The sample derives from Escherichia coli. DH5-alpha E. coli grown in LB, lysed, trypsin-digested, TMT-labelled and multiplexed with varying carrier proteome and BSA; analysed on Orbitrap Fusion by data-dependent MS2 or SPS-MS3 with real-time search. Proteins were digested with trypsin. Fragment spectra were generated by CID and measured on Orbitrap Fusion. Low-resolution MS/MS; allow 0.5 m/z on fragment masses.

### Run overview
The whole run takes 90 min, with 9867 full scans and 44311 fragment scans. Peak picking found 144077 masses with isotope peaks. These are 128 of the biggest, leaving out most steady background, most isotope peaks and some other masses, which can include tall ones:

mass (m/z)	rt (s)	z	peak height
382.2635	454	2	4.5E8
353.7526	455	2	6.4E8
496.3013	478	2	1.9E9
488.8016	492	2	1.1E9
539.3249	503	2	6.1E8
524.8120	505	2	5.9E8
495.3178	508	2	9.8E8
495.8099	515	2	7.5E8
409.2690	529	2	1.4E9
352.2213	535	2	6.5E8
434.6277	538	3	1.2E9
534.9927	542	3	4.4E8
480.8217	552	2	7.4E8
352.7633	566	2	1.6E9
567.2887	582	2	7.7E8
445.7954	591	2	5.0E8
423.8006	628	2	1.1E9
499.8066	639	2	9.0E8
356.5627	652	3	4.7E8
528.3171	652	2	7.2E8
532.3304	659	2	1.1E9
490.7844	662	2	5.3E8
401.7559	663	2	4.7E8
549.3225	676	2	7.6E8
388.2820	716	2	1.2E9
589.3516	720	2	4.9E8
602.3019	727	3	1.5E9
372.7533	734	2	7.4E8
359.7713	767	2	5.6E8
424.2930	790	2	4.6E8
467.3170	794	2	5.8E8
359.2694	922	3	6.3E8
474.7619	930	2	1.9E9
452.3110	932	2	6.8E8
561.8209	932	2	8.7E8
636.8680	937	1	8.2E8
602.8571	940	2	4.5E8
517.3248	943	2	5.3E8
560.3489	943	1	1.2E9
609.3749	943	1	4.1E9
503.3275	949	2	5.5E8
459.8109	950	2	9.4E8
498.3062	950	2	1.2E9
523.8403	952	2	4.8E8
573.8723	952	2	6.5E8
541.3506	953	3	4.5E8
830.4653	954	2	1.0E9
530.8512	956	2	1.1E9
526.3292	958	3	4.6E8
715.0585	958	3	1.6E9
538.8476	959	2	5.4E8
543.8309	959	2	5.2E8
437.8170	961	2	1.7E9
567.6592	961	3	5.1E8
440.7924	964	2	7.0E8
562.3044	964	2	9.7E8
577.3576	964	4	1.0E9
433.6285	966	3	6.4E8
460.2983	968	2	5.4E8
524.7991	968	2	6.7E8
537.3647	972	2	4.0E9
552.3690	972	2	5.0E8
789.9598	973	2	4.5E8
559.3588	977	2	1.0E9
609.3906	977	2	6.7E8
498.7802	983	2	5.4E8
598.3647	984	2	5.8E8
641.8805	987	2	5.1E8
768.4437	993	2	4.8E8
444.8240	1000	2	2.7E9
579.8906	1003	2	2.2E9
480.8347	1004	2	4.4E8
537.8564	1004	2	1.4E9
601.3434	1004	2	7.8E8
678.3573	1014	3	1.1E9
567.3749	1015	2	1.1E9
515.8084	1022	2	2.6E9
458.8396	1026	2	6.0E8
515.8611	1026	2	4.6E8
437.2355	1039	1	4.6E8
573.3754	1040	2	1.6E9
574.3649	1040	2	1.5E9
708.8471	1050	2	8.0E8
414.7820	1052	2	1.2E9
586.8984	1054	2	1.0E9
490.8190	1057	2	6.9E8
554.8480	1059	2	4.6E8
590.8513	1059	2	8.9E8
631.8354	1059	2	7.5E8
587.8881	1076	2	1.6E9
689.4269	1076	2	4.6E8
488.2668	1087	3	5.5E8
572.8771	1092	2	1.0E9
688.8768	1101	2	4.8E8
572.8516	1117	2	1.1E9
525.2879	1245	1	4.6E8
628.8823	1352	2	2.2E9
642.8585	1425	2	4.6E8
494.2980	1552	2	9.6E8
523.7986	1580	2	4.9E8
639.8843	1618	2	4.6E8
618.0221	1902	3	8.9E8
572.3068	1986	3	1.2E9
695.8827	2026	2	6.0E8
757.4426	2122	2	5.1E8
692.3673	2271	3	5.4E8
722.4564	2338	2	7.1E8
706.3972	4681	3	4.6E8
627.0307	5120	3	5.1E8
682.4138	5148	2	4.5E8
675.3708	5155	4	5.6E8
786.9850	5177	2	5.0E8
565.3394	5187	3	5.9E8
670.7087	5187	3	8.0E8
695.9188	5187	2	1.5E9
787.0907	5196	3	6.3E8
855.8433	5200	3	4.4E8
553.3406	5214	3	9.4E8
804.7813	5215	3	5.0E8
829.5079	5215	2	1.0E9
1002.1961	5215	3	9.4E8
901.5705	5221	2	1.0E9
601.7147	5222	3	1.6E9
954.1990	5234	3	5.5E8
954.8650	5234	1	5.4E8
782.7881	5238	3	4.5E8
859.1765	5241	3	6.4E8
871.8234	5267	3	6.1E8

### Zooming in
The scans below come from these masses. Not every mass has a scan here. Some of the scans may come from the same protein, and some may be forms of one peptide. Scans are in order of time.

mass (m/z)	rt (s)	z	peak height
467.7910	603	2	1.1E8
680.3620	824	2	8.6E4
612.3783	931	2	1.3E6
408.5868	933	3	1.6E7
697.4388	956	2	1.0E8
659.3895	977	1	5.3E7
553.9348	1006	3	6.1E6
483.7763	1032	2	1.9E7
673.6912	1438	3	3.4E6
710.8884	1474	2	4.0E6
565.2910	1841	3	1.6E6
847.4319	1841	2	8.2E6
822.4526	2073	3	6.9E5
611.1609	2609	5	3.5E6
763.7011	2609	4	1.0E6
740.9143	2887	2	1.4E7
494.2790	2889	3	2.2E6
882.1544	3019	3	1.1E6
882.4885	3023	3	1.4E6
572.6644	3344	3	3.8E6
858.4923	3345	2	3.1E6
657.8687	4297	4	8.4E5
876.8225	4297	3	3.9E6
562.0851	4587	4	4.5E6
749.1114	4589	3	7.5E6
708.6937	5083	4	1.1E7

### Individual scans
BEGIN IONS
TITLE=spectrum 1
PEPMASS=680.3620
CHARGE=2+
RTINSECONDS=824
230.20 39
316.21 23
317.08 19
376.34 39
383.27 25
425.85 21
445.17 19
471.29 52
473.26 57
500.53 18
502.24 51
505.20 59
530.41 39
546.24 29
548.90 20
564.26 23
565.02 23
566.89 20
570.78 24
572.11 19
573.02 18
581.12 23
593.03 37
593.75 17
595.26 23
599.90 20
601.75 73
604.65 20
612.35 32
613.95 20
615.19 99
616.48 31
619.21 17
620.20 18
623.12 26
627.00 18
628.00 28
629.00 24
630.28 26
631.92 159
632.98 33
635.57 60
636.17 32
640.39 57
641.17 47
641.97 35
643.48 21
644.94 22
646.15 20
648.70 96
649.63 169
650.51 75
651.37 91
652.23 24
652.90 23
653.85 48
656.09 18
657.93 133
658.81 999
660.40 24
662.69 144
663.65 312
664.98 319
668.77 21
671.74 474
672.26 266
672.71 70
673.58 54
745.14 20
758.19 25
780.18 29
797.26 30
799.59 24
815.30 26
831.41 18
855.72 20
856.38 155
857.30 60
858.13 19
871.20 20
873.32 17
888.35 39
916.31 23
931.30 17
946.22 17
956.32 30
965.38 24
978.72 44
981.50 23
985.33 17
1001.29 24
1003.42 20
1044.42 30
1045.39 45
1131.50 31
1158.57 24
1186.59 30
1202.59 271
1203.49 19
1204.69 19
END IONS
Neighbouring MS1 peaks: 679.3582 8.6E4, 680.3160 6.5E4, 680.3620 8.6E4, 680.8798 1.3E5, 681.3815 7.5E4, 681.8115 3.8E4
Fragment assignments: none made
Likeliest peptide: no reliable match

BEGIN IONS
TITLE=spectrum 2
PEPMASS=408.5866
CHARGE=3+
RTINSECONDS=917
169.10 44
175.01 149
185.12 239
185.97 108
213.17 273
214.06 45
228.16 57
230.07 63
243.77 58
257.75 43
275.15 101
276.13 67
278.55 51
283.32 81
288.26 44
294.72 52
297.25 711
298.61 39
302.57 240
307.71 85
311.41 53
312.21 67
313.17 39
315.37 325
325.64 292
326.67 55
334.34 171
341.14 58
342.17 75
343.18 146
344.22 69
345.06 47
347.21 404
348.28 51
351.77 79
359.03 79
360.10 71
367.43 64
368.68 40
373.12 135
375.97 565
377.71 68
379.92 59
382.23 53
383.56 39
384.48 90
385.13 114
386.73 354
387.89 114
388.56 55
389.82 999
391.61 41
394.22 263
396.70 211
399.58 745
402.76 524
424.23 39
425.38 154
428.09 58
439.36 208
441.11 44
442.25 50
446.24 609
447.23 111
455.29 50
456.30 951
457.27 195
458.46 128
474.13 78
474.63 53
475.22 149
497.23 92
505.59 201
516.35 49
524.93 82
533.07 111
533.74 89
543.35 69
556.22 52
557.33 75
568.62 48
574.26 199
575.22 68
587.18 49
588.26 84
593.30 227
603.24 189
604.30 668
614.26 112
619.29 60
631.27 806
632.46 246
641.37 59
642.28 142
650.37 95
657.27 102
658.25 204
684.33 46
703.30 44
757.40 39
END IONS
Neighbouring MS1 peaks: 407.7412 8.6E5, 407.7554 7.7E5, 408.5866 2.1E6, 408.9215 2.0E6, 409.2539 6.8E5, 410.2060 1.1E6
Fragment assignments:
175.01: y1+ +R
347.21: y3+ +AT
446.24: y4+ +V
574.26: y5+ +Q
631.27: y6+ +G
385.13: y7++ +H
343.18: b1+ +(tmt)-L
456.30: b2+ +I
593.30: b3+ +H
297.25: b3++
650.37: b4+ +G
325.64: b4++
389.82: b5++ +Q
439.36: b6++ +V
475.22: b7++ +A
402.76: prec-H2O+++
447.23: y4+ isotope
457.27: b2+ isotope
575.22: y5+ isotope
632.46: y6+ isotope
Likeliest peptide: (tmt)-LIHGQVATR
Assignment confidence: secure
Other contenders: n/a
Protein: PTS system mannose-specific EIIAB component (manX, P69799)

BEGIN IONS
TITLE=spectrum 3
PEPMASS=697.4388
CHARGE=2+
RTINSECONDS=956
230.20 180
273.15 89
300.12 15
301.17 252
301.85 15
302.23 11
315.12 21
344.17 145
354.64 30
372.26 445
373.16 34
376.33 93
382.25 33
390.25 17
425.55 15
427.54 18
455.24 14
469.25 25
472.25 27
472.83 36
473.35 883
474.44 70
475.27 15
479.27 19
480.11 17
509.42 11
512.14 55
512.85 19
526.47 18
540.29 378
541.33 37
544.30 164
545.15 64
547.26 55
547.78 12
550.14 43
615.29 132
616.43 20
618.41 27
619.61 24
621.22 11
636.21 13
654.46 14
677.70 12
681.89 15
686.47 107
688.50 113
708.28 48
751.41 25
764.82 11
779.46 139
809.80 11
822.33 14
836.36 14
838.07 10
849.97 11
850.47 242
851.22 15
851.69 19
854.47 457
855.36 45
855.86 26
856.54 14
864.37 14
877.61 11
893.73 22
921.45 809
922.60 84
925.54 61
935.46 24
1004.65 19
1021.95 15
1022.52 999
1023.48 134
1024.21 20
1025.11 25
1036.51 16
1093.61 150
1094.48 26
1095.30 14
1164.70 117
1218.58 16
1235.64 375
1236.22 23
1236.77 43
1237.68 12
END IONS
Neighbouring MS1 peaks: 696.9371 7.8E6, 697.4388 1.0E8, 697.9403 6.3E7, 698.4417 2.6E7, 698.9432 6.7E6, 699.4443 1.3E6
Fragment assignments:
376.33: y1+ +K(tmt)
473.35: y2+ +P
544.30: y3+ +A
615.29: y4+ +A
686.47: y5+ +A
854.47: y7+ +PA
925.54: y8+ +A
1022.52: y9+ +P
1093.61: y10+ +A
547.26: y10++
301.17: b1+ +(tmt)-A
372.26: b2+ +A
469.25: b3+ +P
540.29: b4+ +A
708.28: b6+ +PA
779.46: b7+ +A
850.47: b8+ +A
921.45: b9+ +A
273.15: a1+
344.17: a2+
751.41: a7+
688.50: prec-H2O++
373.16: b2+ isotope
474.44: y2+ isotope
541.33: b4+ isotope
545.15: y3+ isotope
616.43: y4+ isotope
855.36: y7+ isotope
922.60: b9+ isotope
1023.48: y9+ isotope
1094.48: y10+ isotope
Likeliest peptide: (tmt)-AAPAPAAAAPK(tmt)
Assignment confidence: secure
Other contenders: n/a
Protein: PTS system mannose-specific EIIAB component (manX, P69799)

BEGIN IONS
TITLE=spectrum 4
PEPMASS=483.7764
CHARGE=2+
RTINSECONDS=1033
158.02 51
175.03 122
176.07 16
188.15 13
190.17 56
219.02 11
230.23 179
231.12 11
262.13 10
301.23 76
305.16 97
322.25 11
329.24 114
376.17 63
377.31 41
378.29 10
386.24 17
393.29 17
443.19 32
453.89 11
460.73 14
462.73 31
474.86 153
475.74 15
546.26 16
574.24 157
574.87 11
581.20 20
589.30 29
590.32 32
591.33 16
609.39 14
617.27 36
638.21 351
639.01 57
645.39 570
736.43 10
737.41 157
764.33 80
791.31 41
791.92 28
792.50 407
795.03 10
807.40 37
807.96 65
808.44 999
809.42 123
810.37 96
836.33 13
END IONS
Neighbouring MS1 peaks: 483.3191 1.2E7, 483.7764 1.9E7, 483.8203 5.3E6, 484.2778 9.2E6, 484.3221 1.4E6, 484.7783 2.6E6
Fragment assignments:
175.03: y1+ +R
581.20: y5+
638.21: y6+ +G
329.24: b1+ +(tmt)-V
443.19: b3+ +GG
574.24: b4+ +M
645.39: b5+ +A
792.50: b6+ +F
158.02: y1-NH3+
305.16: y2-NH3+
376.17: y3-NH3+
301.23: a1+
617.27: a5+
764.33: a6+
474.86: prec-H2O++
Likeliest peptide: (tmt)-VGGMAFR
Assignment confidence: secure
Other contenders: n/a
Protein: PTS system mannose-specific EIIAB component (manX, P69799)

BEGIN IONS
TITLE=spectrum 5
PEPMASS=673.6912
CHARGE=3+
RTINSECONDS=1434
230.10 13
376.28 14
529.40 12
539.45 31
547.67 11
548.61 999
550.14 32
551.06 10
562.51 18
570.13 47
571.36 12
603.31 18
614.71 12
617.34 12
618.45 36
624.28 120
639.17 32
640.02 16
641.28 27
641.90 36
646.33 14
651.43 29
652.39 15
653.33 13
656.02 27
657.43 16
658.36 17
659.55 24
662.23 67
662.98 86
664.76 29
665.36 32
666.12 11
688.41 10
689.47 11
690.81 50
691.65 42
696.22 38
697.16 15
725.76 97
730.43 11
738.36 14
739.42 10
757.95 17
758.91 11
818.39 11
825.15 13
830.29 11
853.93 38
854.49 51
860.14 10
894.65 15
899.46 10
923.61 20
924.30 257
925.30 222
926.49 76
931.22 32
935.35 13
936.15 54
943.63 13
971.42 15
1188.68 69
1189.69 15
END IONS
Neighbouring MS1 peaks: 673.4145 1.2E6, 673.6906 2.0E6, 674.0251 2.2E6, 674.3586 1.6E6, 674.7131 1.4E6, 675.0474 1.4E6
Fragment assignments:
639.17: y5+
696.22: y6+ +G
924.30: y8+ +PM
641.28: y9++ +K(tmt)
725.76: y11++ +PA
570.13: b4+
548.61: b7++ +PAK(tmt)
662.23: b9++ +PM
690.81: b10++ +G
853.93: b13++ +PND
539.45: b7-H2O++
640.02: y5+ isotope
697.16: y6+ isotope
Likeliest peptide: (tmt)-AAPTPAK(tmt)PMGPNDYM
Assignment confidence: secure
Other contenders: n/a
Protein: PTS system mannose-specific EIIAB component (manX, P69799)

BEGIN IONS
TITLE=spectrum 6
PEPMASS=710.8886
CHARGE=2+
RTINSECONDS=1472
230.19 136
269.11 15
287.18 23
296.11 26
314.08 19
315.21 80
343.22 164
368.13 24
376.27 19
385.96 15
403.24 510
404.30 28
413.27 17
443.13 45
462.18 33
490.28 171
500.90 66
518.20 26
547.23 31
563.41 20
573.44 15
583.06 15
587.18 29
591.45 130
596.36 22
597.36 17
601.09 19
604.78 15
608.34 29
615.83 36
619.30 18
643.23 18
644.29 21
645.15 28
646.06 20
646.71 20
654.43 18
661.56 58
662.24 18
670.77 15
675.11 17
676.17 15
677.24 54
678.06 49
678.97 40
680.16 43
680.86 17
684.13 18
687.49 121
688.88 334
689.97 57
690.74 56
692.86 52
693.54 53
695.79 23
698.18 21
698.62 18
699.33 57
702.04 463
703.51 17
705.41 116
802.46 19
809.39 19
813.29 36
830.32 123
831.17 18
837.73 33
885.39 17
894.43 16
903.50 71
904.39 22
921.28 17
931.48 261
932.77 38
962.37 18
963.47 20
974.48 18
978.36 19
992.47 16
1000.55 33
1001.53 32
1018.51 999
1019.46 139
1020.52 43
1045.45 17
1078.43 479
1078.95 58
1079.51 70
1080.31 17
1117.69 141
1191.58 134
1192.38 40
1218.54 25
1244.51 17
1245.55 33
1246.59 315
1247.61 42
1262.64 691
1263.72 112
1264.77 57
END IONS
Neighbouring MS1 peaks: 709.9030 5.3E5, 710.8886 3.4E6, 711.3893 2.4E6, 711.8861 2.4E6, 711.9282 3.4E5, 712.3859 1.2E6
Fragment assignments:
403.24: y3+ +VER
518.20: y4+ +D
830.32: y7+ +NPT
931.48: y8+ +T
1078.43: y9+ +F
343.22: b1+ +(tmt)-L
490.28: b2+ +F
591.45: b3+ +T
705.41: b4+ +N
903.50: b6+ +PT
1018.51: b7+ +D
1117.69: b8+ +V
1246.59: b9+ +E
287.18: y2-NH3+
699.33: y6-NH3+
813.29: y7-NH3+
687.49: b4-H2O+
1000.55: b7-H2O+
315.21: a1+
563.41: a3+
702.04: prec-H2O++
404.30: y3+ isotope
831.17: y7+ isotope
904.39: b6+ isotope
1019.46: b7+ isotope
1247.61: b9+ isotope
Likeliest peptide: (tmt)-LFTNPTDVER
Assignment confidence: secure
Other contenders: n/a
Protein: PTS system mannose-specific EIIAB component (manX, P69799)

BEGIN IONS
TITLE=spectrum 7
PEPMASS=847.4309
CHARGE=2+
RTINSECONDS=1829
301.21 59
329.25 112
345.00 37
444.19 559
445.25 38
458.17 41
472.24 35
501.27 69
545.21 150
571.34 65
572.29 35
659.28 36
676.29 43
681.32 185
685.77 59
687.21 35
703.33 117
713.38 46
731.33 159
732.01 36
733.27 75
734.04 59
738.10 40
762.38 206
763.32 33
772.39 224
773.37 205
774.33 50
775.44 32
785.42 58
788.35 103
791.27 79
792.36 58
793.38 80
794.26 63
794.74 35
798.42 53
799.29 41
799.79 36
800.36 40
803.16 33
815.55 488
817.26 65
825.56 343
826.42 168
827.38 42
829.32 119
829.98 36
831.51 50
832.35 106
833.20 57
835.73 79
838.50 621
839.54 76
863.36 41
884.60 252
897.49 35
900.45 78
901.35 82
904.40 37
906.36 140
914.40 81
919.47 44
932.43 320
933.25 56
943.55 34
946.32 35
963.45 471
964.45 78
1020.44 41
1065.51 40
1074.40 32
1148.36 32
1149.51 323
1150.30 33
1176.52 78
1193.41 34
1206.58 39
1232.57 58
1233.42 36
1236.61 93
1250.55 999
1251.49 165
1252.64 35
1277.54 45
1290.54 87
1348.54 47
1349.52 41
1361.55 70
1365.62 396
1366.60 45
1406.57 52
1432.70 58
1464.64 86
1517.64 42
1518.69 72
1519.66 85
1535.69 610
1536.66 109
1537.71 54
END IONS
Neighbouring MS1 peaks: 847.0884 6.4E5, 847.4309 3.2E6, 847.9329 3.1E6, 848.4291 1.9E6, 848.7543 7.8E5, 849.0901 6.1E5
Fragment assignments:
762.38: y7+
906.36: y9+ +GS
963.45: y10+ +G
1149.51: y11+ +W
1250.55: y12+ +T
1365.62: y13+ +D
329.25: b1+ +(tmt)-V
444.19: b2+ +D
545.21: b3+ +T
731.33: b4+ +W
788.35: b5+ +G
932.43: b7+ +GS
1176.52: b9+ +PF
1290.54: b10+ +N
1361.55: b11+ +A
1432.70: b12+ +A
1519.66: b13+ +S
501.27: y5-NH3+
832.35: y8-NH3+
1232.57: y12-H2O+
1348.54: y13-NH3+
713.38: b4-H2O+
914.40: b7-H2O+
301.21: a1+
703.33: a4+
904.40: a7+
838.50: prec-H2O++
445.25: b2+ isotope
763.32: y7+ isotope
833.20: y8-NH3+ isotope
933.25: b7+ isotope
964.45: y10+ isotope
1233.42: y12-H2O+ isotope
1251.49: y12+ isotope
1349.52: y13-NH3+ isotope
1366.60: y13+ isotope
Likeliest peptide: (tmt)-VDTWGGSPFNAASR
Assignment confidence: secure
Other contenders: n/a
Protein: PTS system mannose-specific EIIAB component (manX, P69799)

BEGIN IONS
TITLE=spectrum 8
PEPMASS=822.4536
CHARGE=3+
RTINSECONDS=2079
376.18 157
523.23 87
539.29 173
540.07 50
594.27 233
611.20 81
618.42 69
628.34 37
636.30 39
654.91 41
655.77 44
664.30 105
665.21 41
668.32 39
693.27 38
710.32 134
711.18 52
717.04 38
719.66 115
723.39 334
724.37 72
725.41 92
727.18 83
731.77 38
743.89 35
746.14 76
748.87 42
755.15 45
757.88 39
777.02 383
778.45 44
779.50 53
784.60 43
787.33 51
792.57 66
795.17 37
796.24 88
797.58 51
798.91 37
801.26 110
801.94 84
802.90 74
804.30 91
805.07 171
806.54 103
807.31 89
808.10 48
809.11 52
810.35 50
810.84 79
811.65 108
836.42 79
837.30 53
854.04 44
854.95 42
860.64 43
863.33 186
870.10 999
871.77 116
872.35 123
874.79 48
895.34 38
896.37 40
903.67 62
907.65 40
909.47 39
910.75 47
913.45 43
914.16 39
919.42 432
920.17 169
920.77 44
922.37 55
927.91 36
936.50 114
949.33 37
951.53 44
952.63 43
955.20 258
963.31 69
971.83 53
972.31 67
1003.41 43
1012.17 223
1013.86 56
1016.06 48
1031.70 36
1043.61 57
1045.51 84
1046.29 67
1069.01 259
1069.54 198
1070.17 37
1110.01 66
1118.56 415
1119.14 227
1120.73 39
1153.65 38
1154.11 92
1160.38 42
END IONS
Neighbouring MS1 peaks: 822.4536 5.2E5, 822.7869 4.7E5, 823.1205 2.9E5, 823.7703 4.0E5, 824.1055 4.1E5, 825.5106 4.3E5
Fragment assignments:
376.18: y1+ +K(tmt)
523.23: y2+ +F
594.27: y3+ +A
723.39: y4+ +E
836.42: y5+ +I
951.53: y6+ +D
719.66: y8++ +EK(tmt)
777.02: y9++ +D
870.10: y11++ +SV
919.42: y12++ +V
955.20: y13++ +A
1012.17: y14++ +N
1069.01: y15++ +N
1118.56: y16++ +V
628.34: b6+
727.18: b7+ +V
913.45: b9+ +SV
872.35: b14++
936.50: b15++ +E
1045.51: b17++ +AF
539.29: b5-H2O+
611.20: b6-NH3+
710.32: b7-NH3+
796.24: b8-H2O+
806.54: b13-H2O++
711.18: b7-NH3+ isotope
724.37: y4+ isotope
837.30: y5+ isotope
Likeliest peptide: TQVNNAVSVDEK(tmt)DIEAFK(tmt)
Assignment confidence: secure
Other contenders: n/a
Protein: PTS system mannose-specific EIIAB component (manX, P69799)

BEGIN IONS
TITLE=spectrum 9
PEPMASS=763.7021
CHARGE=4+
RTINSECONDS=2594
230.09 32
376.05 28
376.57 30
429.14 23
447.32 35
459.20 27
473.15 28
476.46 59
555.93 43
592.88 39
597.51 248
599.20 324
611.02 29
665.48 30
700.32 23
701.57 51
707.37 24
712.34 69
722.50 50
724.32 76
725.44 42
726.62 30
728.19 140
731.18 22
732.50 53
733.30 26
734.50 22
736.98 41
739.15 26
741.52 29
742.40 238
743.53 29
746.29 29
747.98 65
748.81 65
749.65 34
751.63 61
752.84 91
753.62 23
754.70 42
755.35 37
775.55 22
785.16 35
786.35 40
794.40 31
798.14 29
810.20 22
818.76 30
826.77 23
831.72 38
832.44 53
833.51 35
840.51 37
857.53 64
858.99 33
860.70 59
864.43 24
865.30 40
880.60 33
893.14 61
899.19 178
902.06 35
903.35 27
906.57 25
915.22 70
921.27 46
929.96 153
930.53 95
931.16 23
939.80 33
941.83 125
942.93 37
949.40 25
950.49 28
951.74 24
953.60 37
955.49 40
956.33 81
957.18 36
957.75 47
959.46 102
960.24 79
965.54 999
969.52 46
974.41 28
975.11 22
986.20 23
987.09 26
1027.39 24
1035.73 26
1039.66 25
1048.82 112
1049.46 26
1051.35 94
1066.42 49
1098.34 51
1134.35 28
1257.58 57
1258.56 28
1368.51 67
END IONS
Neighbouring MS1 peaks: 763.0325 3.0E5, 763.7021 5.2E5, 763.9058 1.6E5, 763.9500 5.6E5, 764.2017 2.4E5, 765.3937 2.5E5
Fragment assignments:
880.60: y3+ +FK(tmt)K(tmt)
951.74: y4+ +A
597.51: y6++ +IE
599.20: y9+++ +EK(tmt)D
1048.82: y12++ +SVD
459.20: b2+ +(tmt)-TQ
786.35: b5+ +VNN
857.53: b6+ +A
1257.58: b10+
929.96: b13++ +EK(tmt)D
1051.35: b15++ +IE
1258.56: b10+ isotope
Likeliest peptide: (tmt)-TQVNNAVSVDEK(tmt)DIEAFK(tmt)K(tmt)
Assignment confidence: secure
Other contenders: n/a
Protein: PTS system mannose-specific EIIAB component (manX, P69799)

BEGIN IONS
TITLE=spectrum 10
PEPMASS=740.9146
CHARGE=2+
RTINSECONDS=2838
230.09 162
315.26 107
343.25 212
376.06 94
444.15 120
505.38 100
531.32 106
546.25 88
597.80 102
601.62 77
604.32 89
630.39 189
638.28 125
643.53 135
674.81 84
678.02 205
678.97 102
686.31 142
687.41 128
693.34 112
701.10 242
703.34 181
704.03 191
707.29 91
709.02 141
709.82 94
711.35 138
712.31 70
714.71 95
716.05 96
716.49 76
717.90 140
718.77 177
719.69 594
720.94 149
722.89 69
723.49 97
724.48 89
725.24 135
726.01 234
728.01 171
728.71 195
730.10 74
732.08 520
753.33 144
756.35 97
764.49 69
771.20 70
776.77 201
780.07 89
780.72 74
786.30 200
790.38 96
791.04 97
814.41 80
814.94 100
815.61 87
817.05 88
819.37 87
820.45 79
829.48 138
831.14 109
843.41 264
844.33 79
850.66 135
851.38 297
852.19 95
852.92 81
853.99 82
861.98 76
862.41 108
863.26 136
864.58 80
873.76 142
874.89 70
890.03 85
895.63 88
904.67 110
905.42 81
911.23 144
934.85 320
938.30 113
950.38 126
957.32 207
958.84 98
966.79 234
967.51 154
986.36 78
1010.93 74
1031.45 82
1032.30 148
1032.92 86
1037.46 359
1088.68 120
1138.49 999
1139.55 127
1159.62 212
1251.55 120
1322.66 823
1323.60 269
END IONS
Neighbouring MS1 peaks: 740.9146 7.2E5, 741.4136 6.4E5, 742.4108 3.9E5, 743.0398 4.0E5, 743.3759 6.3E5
Compared with scan 4, this peptide measures about 514.28 Da heavier. The peaks in common include that scan's y6+. Moved by the same mass: scan 4's b1+ to 843.41 (b6+ here), b5+ to 1159.62 (b10+ here).
Fragment assignments:
638.28: y6+
851.38: y8+ +NV
950.38: y9+ +V
1037.46: y10+ +S
1138.49: y11+ +T
343.25: b1+ +(tmt)-I
444.15: b2+ +T
531.32: b3+ +S
630.39: b4+ +V
843.41: b6+ +NV
1159.62: b10+
315.26: a1+
716.49: a5+
732.08: prec-H2O++
844.33: b6+ isotope
852.19: y8+ isotope
1139.55: y11+ isotope
Likeliest peptide: (tmt)-ITSVNVGGMAFR
Assignment confidence: secure
Other contenders: n/a
Protein: PTS system mannose-specific EIIAB component (manX, P69799)

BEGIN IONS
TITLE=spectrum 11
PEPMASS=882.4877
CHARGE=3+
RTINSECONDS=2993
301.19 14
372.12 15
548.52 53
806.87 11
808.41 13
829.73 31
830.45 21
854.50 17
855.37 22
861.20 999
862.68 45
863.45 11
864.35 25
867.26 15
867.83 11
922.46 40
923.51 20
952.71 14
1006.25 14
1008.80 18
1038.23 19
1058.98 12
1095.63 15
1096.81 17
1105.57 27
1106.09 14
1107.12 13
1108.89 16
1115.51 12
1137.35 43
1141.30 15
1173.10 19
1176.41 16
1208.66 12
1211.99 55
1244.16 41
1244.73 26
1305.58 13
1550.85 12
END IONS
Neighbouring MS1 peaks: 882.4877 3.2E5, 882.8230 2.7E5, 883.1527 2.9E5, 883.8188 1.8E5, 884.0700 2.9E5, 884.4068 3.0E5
Fragment assignments:
922.46: y8+
1137.35: y19++
548.52: b7++
862.68: b13++
923.51: y8+ isotope
Likeliest peptide: (tmt)-AAPTPAK(tmt)PM(ox)GPN(deam)DYMVIGLAR
Assignment confidence: uncertain
Other contenders: (tmt)-AAPTPAK(tmt)PM(ox)GPNDYMVIGLAR picked at isotope +1 (uncertain)
Deamidation and a 13C precursor both add about 1 Da.
Protein: PTS system mannose-specific EIIAB component (manX, P69799)

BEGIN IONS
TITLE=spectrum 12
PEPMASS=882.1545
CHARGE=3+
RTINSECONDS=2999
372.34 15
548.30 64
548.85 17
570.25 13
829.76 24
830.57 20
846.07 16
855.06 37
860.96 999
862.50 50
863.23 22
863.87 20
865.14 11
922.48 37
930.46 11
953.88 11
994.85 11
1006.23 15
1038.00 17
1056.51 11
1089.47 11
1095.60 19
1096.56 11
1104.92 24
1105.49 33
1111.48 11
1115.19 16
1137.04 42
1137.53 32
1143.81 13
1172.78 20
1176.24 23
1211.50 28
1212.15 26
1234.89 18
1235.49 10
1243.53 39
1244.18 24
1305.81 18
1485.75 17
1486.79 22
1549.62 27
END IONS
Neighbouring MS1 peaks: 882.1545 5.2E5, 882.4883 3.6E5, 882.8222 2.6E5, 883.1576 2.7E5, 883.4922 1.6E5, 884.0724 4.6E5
Fragment assignments:
922.48: y8+
1549.62: y14+
1137.04: y19++
1172.78: y20++ +A
548.30: b7++
Likeliest peptide: (tmt)-AAPTPAK(tmt)PM(ox)GPNDYMVIGLAR
Assignment confidence: favoured
Other contenders: (tmt)-AAPTPAK(tmt)PMGPNDYM(ox)VIGLAR (outside chance)
The doubt is over which residue is modified.
Protein: PTS system mannose-specific EIIAB component (manX, P69799)

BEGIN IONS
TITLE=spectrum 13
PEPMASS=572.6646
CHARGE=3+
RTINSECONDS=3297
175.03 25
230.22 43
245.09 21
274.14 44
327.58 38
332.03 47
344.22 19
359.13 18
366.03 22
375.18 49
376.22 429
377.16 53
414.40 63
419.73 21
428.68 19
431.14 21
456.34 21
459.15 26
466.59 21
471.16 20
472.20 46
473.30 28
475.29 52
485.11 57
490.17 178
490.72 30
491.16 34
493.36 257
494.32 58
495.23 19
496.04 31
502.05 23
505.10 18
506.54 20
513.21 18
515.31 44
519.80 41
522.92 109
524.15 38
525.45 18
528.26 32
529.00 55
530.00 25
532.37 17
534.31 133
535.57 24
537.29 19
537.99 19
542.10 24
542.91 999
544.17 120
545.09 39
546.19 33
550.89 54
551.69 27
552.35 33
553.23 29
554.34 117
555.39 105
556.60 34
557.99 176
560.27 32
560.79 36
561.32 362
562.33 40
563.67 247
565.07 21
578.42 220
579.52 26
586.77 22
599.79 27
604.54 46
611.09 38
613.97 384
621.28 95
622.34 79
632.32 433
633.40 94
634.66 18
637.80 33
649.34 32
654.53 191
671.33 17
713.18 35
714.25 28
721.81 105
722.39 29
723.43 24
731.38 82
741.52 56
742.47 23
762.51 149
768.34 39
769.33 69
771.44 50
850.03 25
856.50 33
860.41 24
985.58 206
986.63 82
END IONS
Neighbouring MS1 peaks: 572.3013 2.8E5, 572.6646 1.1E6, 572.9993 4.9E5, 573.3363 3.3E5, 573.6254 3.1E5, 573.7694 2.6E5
Fragment assignments:
175.03: y1+ +R
274.14: y2+ +V
375.18: y3+ +T
490.17: y4+ +D
561.32: y5+ +A
632.32: y6+ +A
731.38: y7+ +V
860.41: y8+ +E
456.34: b2+ +(tmt)-II
654.53: b4+ +VV
741.52: b5+ +S
856.50: b6+ +D
985.58: b7+ +E
493.36: b7++
542.91: b8++ +V
578.42: b9++ +A
613.97: b10++ +A
721.81: b12++ +DT
472.20: y4-H2O+
544.17: y5-NH3+
522.92: y10-H2O++
762.51: b13-H2O++
534.31: b8-H2O++ or b8-NH3++
545.09: y5-NH3+ isotope
562.33: y5+ isotope
633.40: y6+ isotope
742.47: b5+ isotope
986.63: b7+ isotope
Likeliest peptide: (tmt)-IIVVSDEVAADTVR
Assignment confidence: secure
Other contenders: n/a
Protein: PTS system mannose-specific EIIAB component (manX, P69799)

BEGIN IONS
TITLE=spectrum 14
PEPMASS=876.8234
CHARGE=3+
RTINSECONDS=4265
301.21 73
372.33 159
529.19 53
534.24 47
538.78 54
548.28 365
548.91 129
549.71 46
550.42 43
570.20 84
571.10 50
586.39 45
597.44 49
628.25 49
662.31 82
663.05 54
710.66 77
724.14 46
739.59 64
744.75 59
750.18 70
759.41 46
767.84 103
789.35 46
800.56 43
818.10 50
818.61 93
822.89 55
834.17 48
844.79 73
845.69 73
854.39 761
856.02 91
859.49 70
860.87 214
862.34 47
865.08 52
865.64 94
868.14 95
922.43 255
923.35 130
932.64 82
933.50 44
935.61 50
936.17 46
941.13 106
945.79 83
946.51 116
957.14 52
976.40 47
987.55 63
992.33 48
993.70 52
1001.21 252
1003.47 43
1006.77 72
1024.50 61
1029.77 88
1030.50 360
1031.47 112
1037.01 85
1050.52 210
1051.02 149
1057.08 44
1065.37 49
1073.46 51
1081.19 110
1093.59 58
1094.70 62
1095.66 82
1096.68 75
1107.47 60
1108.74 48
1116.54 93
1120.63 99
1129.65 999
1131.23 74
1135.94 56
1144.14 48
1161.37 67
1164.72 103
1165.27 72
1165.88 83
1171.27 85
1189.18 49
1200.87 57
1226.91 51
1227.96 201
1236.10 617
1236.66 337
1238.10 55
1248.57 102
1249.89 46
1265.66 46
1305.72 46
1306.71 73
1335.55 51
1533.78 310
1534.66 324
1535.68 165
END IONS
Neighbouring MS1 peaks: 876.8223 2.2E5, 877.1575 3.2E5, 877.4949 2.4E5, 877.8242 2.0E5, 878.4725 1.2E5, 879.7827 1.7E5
Against scan 5, the neutral mass is about 609.40 Da heavier. The peaks in common include that scan's b4+, b7++, b9++ and b13++. Shifted by that mass, divided by the ion's charge: scan 5's y5+ to 1248.57 (y11+ here), y8+ to 1533.78 (y14+ here), y9++ to 945.79 (y15++ here), y11++ to 1030.50 (y17++ here).
Fragment assignments:
529.19: y5+
628.25: y6+ +V
759.41: y7+ +M
922.43: y8+ +Y
1248.57: y11+ +PND
1533.78: y14+ +PMG
767.84: y14++
945.79: y15++ +K(tmt)
1030.50: y17++ +PA
301.21: b1+ +(tmt)-A
372.33: b2+ +A
570.20: b4+ +PT
1095.66: b7+ +PAK(tmt)
548.28: b7++
662.31: b9++ +PM
739.59: b11++ +GP
854.39: b13++ +ND
935.61: b14++ +Y
1001.21: b15++ +M
1050.52: b16++ +V
1227.96: b20++
1306.71: b9-NH3+
1164.72: y20++ or a8+
923.35: y8+ isotope
1534.66: y14+ isotope
Likeliest peptide: (tmt)-AAPTPAK(tmt)PMGPNDYMVIGLAR
Assignment confidence: secure
Other contenders: n/a
Protein: PTS system mannose-specific EIIAB component (manX, P69799)

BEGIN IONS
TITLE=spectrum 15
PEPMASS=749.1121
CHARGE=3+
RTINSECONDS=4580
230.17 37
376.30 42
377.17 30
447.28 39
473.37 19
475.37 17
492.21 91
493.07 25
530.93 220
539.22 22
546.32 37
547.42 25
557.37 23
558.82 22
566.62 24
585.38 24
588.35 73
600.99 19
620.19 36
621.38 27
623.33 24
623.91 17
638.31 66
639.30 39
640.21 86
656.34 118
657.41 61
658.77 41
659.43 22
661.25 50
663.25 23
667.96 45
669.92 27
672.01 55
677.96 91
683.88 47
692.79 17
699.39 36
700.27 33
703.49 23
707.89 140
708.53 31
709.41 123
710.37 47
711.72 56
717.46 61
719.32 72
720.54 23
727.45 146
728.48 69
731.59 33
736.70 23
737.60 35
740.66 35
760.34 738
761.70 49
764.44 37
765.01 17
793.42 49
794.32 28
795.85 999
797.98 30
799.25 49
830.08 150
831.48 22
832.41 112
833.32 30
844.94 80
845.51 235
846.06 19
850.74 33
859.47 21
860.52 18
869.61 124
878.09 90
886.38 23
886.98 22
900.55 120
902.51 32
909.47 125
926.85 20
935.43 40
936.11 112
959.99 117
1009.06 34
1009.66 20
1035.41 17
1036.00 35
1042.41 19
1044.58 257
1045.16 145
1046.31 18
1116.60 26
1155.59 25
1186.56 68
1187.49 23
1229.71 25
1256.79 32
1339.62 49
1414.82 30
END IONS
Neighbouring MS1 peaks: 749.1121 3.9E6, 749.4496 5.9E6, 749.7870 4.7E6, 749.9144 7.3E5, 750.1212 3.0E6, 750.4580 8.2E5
Fragment assignments:
376.30: y1+ +K(tmt)
447.28: y2+ +A
546.32: y3+ +V
661.25: y4+ +D
760.34: y5+ +V
859.47: y6+ +V
795.85: y14++
844.94: y15++ +V
909.47: y16++ +Q
959.99: y17++ +T
640.21: y17+++
677.96: y18+++ +L
557.37: b5+
656.34: b6+ +V
727.45: b7+ +A
638.31: b6-H2O+
709.41: b7-H2O+
657.41: b6+ isotope
728.48: b7+ isotope
Likeliest peptide: TLLTQVAPPGVTAHVVDVAK(tmt)
Assignment confidence: secure
Other contenders: n/a
Protein: PTS system mannose-specific EIIAB component (manX, P69799)

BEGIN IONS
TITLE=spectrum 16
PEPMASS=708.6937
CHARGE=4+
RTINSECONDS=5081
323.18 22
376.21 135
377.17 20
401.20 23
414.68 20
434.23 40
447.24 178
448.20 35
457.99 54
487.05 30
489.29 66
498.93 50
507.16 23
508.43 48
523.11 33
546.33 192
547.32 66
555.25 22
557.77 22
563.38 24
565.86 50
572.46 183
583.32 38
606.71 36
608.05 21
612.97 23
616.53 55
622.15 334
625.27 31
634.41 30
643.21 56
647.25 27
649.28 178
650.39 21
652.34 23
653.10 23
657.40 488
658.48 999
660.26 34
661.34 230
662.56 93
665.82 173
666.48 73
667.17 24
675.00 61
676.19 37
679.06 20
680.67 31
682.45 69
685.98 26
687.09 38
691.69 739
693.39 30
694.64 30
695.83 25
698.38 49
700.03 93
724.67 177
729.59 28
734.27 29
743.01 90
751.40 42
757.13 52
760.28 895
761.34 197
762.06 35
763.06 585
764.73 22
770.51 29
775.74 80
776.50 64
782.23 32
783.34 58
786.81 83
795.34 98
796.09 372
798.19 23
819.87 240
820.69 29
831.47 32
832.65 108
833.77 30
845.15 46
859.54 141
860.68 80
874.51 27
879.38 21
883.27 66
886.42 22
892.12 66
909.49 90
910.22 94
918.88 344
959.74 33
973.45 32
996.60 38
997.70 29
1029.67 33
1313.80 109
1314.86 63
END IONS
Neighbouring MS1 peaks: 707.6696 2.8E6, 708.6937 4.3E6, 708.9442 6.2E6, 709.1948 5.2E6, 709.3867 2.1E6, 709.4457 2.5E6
Compared with scan 15, the neutral mass is about 586.43 Da heavier. The peaks in common include that scan's y1+, y2+, y3+, y4+ and y6+. Shifted by that mass: that scan's b7+ to 1313.80 (b8+ here).
Fragment assignments:
376.21: y1+ +K(tmt)
447.24: y2+ +A
546.33: y3+ +V
661.34: y4+ +D
859.54: y6+ +VV
996.60: y7+ +H
795.34: y14++
572.46: b6++
622.15: b7++ +V
1313.80: b8+ +A
657.40: b8++
832.65: b12++
918.88: b14++ +TA
658.48: b15+++ +H
691.69: b16+++ +V
724.67: b17+++ +V
763.06: b18+++ +D
760.28: y5+ or y13++
909.49: y16++ or b14-H2O++
377.17: y1+ isotope
448.20: y2+ isotope
547.32: y3+ isotope
860.68: y6+ isotope
1314.86: b8+ isotope
Likeliest peptide: (tmt)-K(tmt)TLLTQVAPPGVTAHVVDVAK(tmt)
Assignment confidence: secure
Other contenders: n/a
Protein: PTS system mannose-specific EIIAB component (manX, P69799)

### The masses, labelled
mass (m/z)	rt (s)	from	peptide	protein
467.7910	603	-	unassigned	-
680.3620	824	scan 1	unassigned	-
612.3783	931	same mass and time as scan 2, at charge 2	(tmt)-LIHGQVATR	manX
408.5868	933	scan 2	(tmt)-LIHGQVATR	manX
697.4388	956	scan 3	(tmt)-AAPAPAAAAPK(tmt)	manX
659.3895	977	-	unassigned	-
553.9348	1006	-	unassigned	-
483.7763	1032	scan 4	(tmt)-VGGMAFR	manX
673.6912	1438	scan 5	(tmt)-AAPTPAK(tmt)PMGPNDYM	manX
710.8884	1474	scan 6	(tmt)-LFTNPTDVER	manX
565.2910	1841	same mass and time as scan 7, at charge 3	(tmt)-VDTWGGSPFNAASR	manX
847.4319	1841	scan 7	(tmt)-VDTWGGSPFNAASR	manX
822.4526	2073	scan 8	TQVNNAVSVDEK(tmt)DIEAFK(tmt)	manX
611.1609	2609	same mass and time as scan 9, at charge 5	(tmt)-TQVNNAVSVDEK(tmt)DIEAFK(tmt)K(tmt)	manX
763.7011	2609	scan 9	(tmt)-TQVNNAVSVDEK(tmt)DIEAFK(tmt)K(tmt)	manX
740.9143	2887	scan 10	(tmt)-ITSVNVGGMAFR	manX
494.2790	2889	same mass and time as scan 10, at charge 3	(tmt)-ITSVNVGGMAFR	manX
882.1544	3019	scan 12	(tmt)-AAPTPAK(tmt)PM(ox)GPNDYMVIGLAR (site uncertain)	manX
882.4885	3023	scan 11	(tmt)-AAPTPAK(tmt)PM(ox)GPN(deam)DYMVIGLAR (uncertain)	manX
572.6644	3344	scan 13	(tmt)-IIVVSDEVAADTVR	manX
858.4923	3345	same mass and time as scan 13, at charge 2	(tmt)-IIVVSDEVAADTVR	manX
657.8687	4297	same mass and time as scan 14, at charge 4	(tmt)-AAPTPAK(tmt)PMGPNDYMVIGLAR	manX
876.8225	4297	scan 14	(tmt)-AAPTPAK(tmt)PMGPNDYMVIGLAR	manX
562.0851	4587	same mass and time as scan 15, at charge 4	TLLTQVAPPGVTAHVVDVAK(tmt)	manX
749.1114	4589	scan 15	TLLTQVAPPGVTAHVVDVAK(tmt)	manX
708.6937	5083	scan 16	(tmt)-K(tmt)TLLTQVAPPGVTAHVVDVAK(tmt)	manX

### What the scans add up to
- Scans 2, 3, 4, 5, 6, 7, 8, 9, 10, 11, 12, 13, 14, 15 and 16: 13 peptides of PTS system mannose-specific EIIAB component (manX, P69799). These scans cover residues 66-79, 137-168, 173-181, 191-225, 243-252, 260-271 and 275-293 of its 323 residues.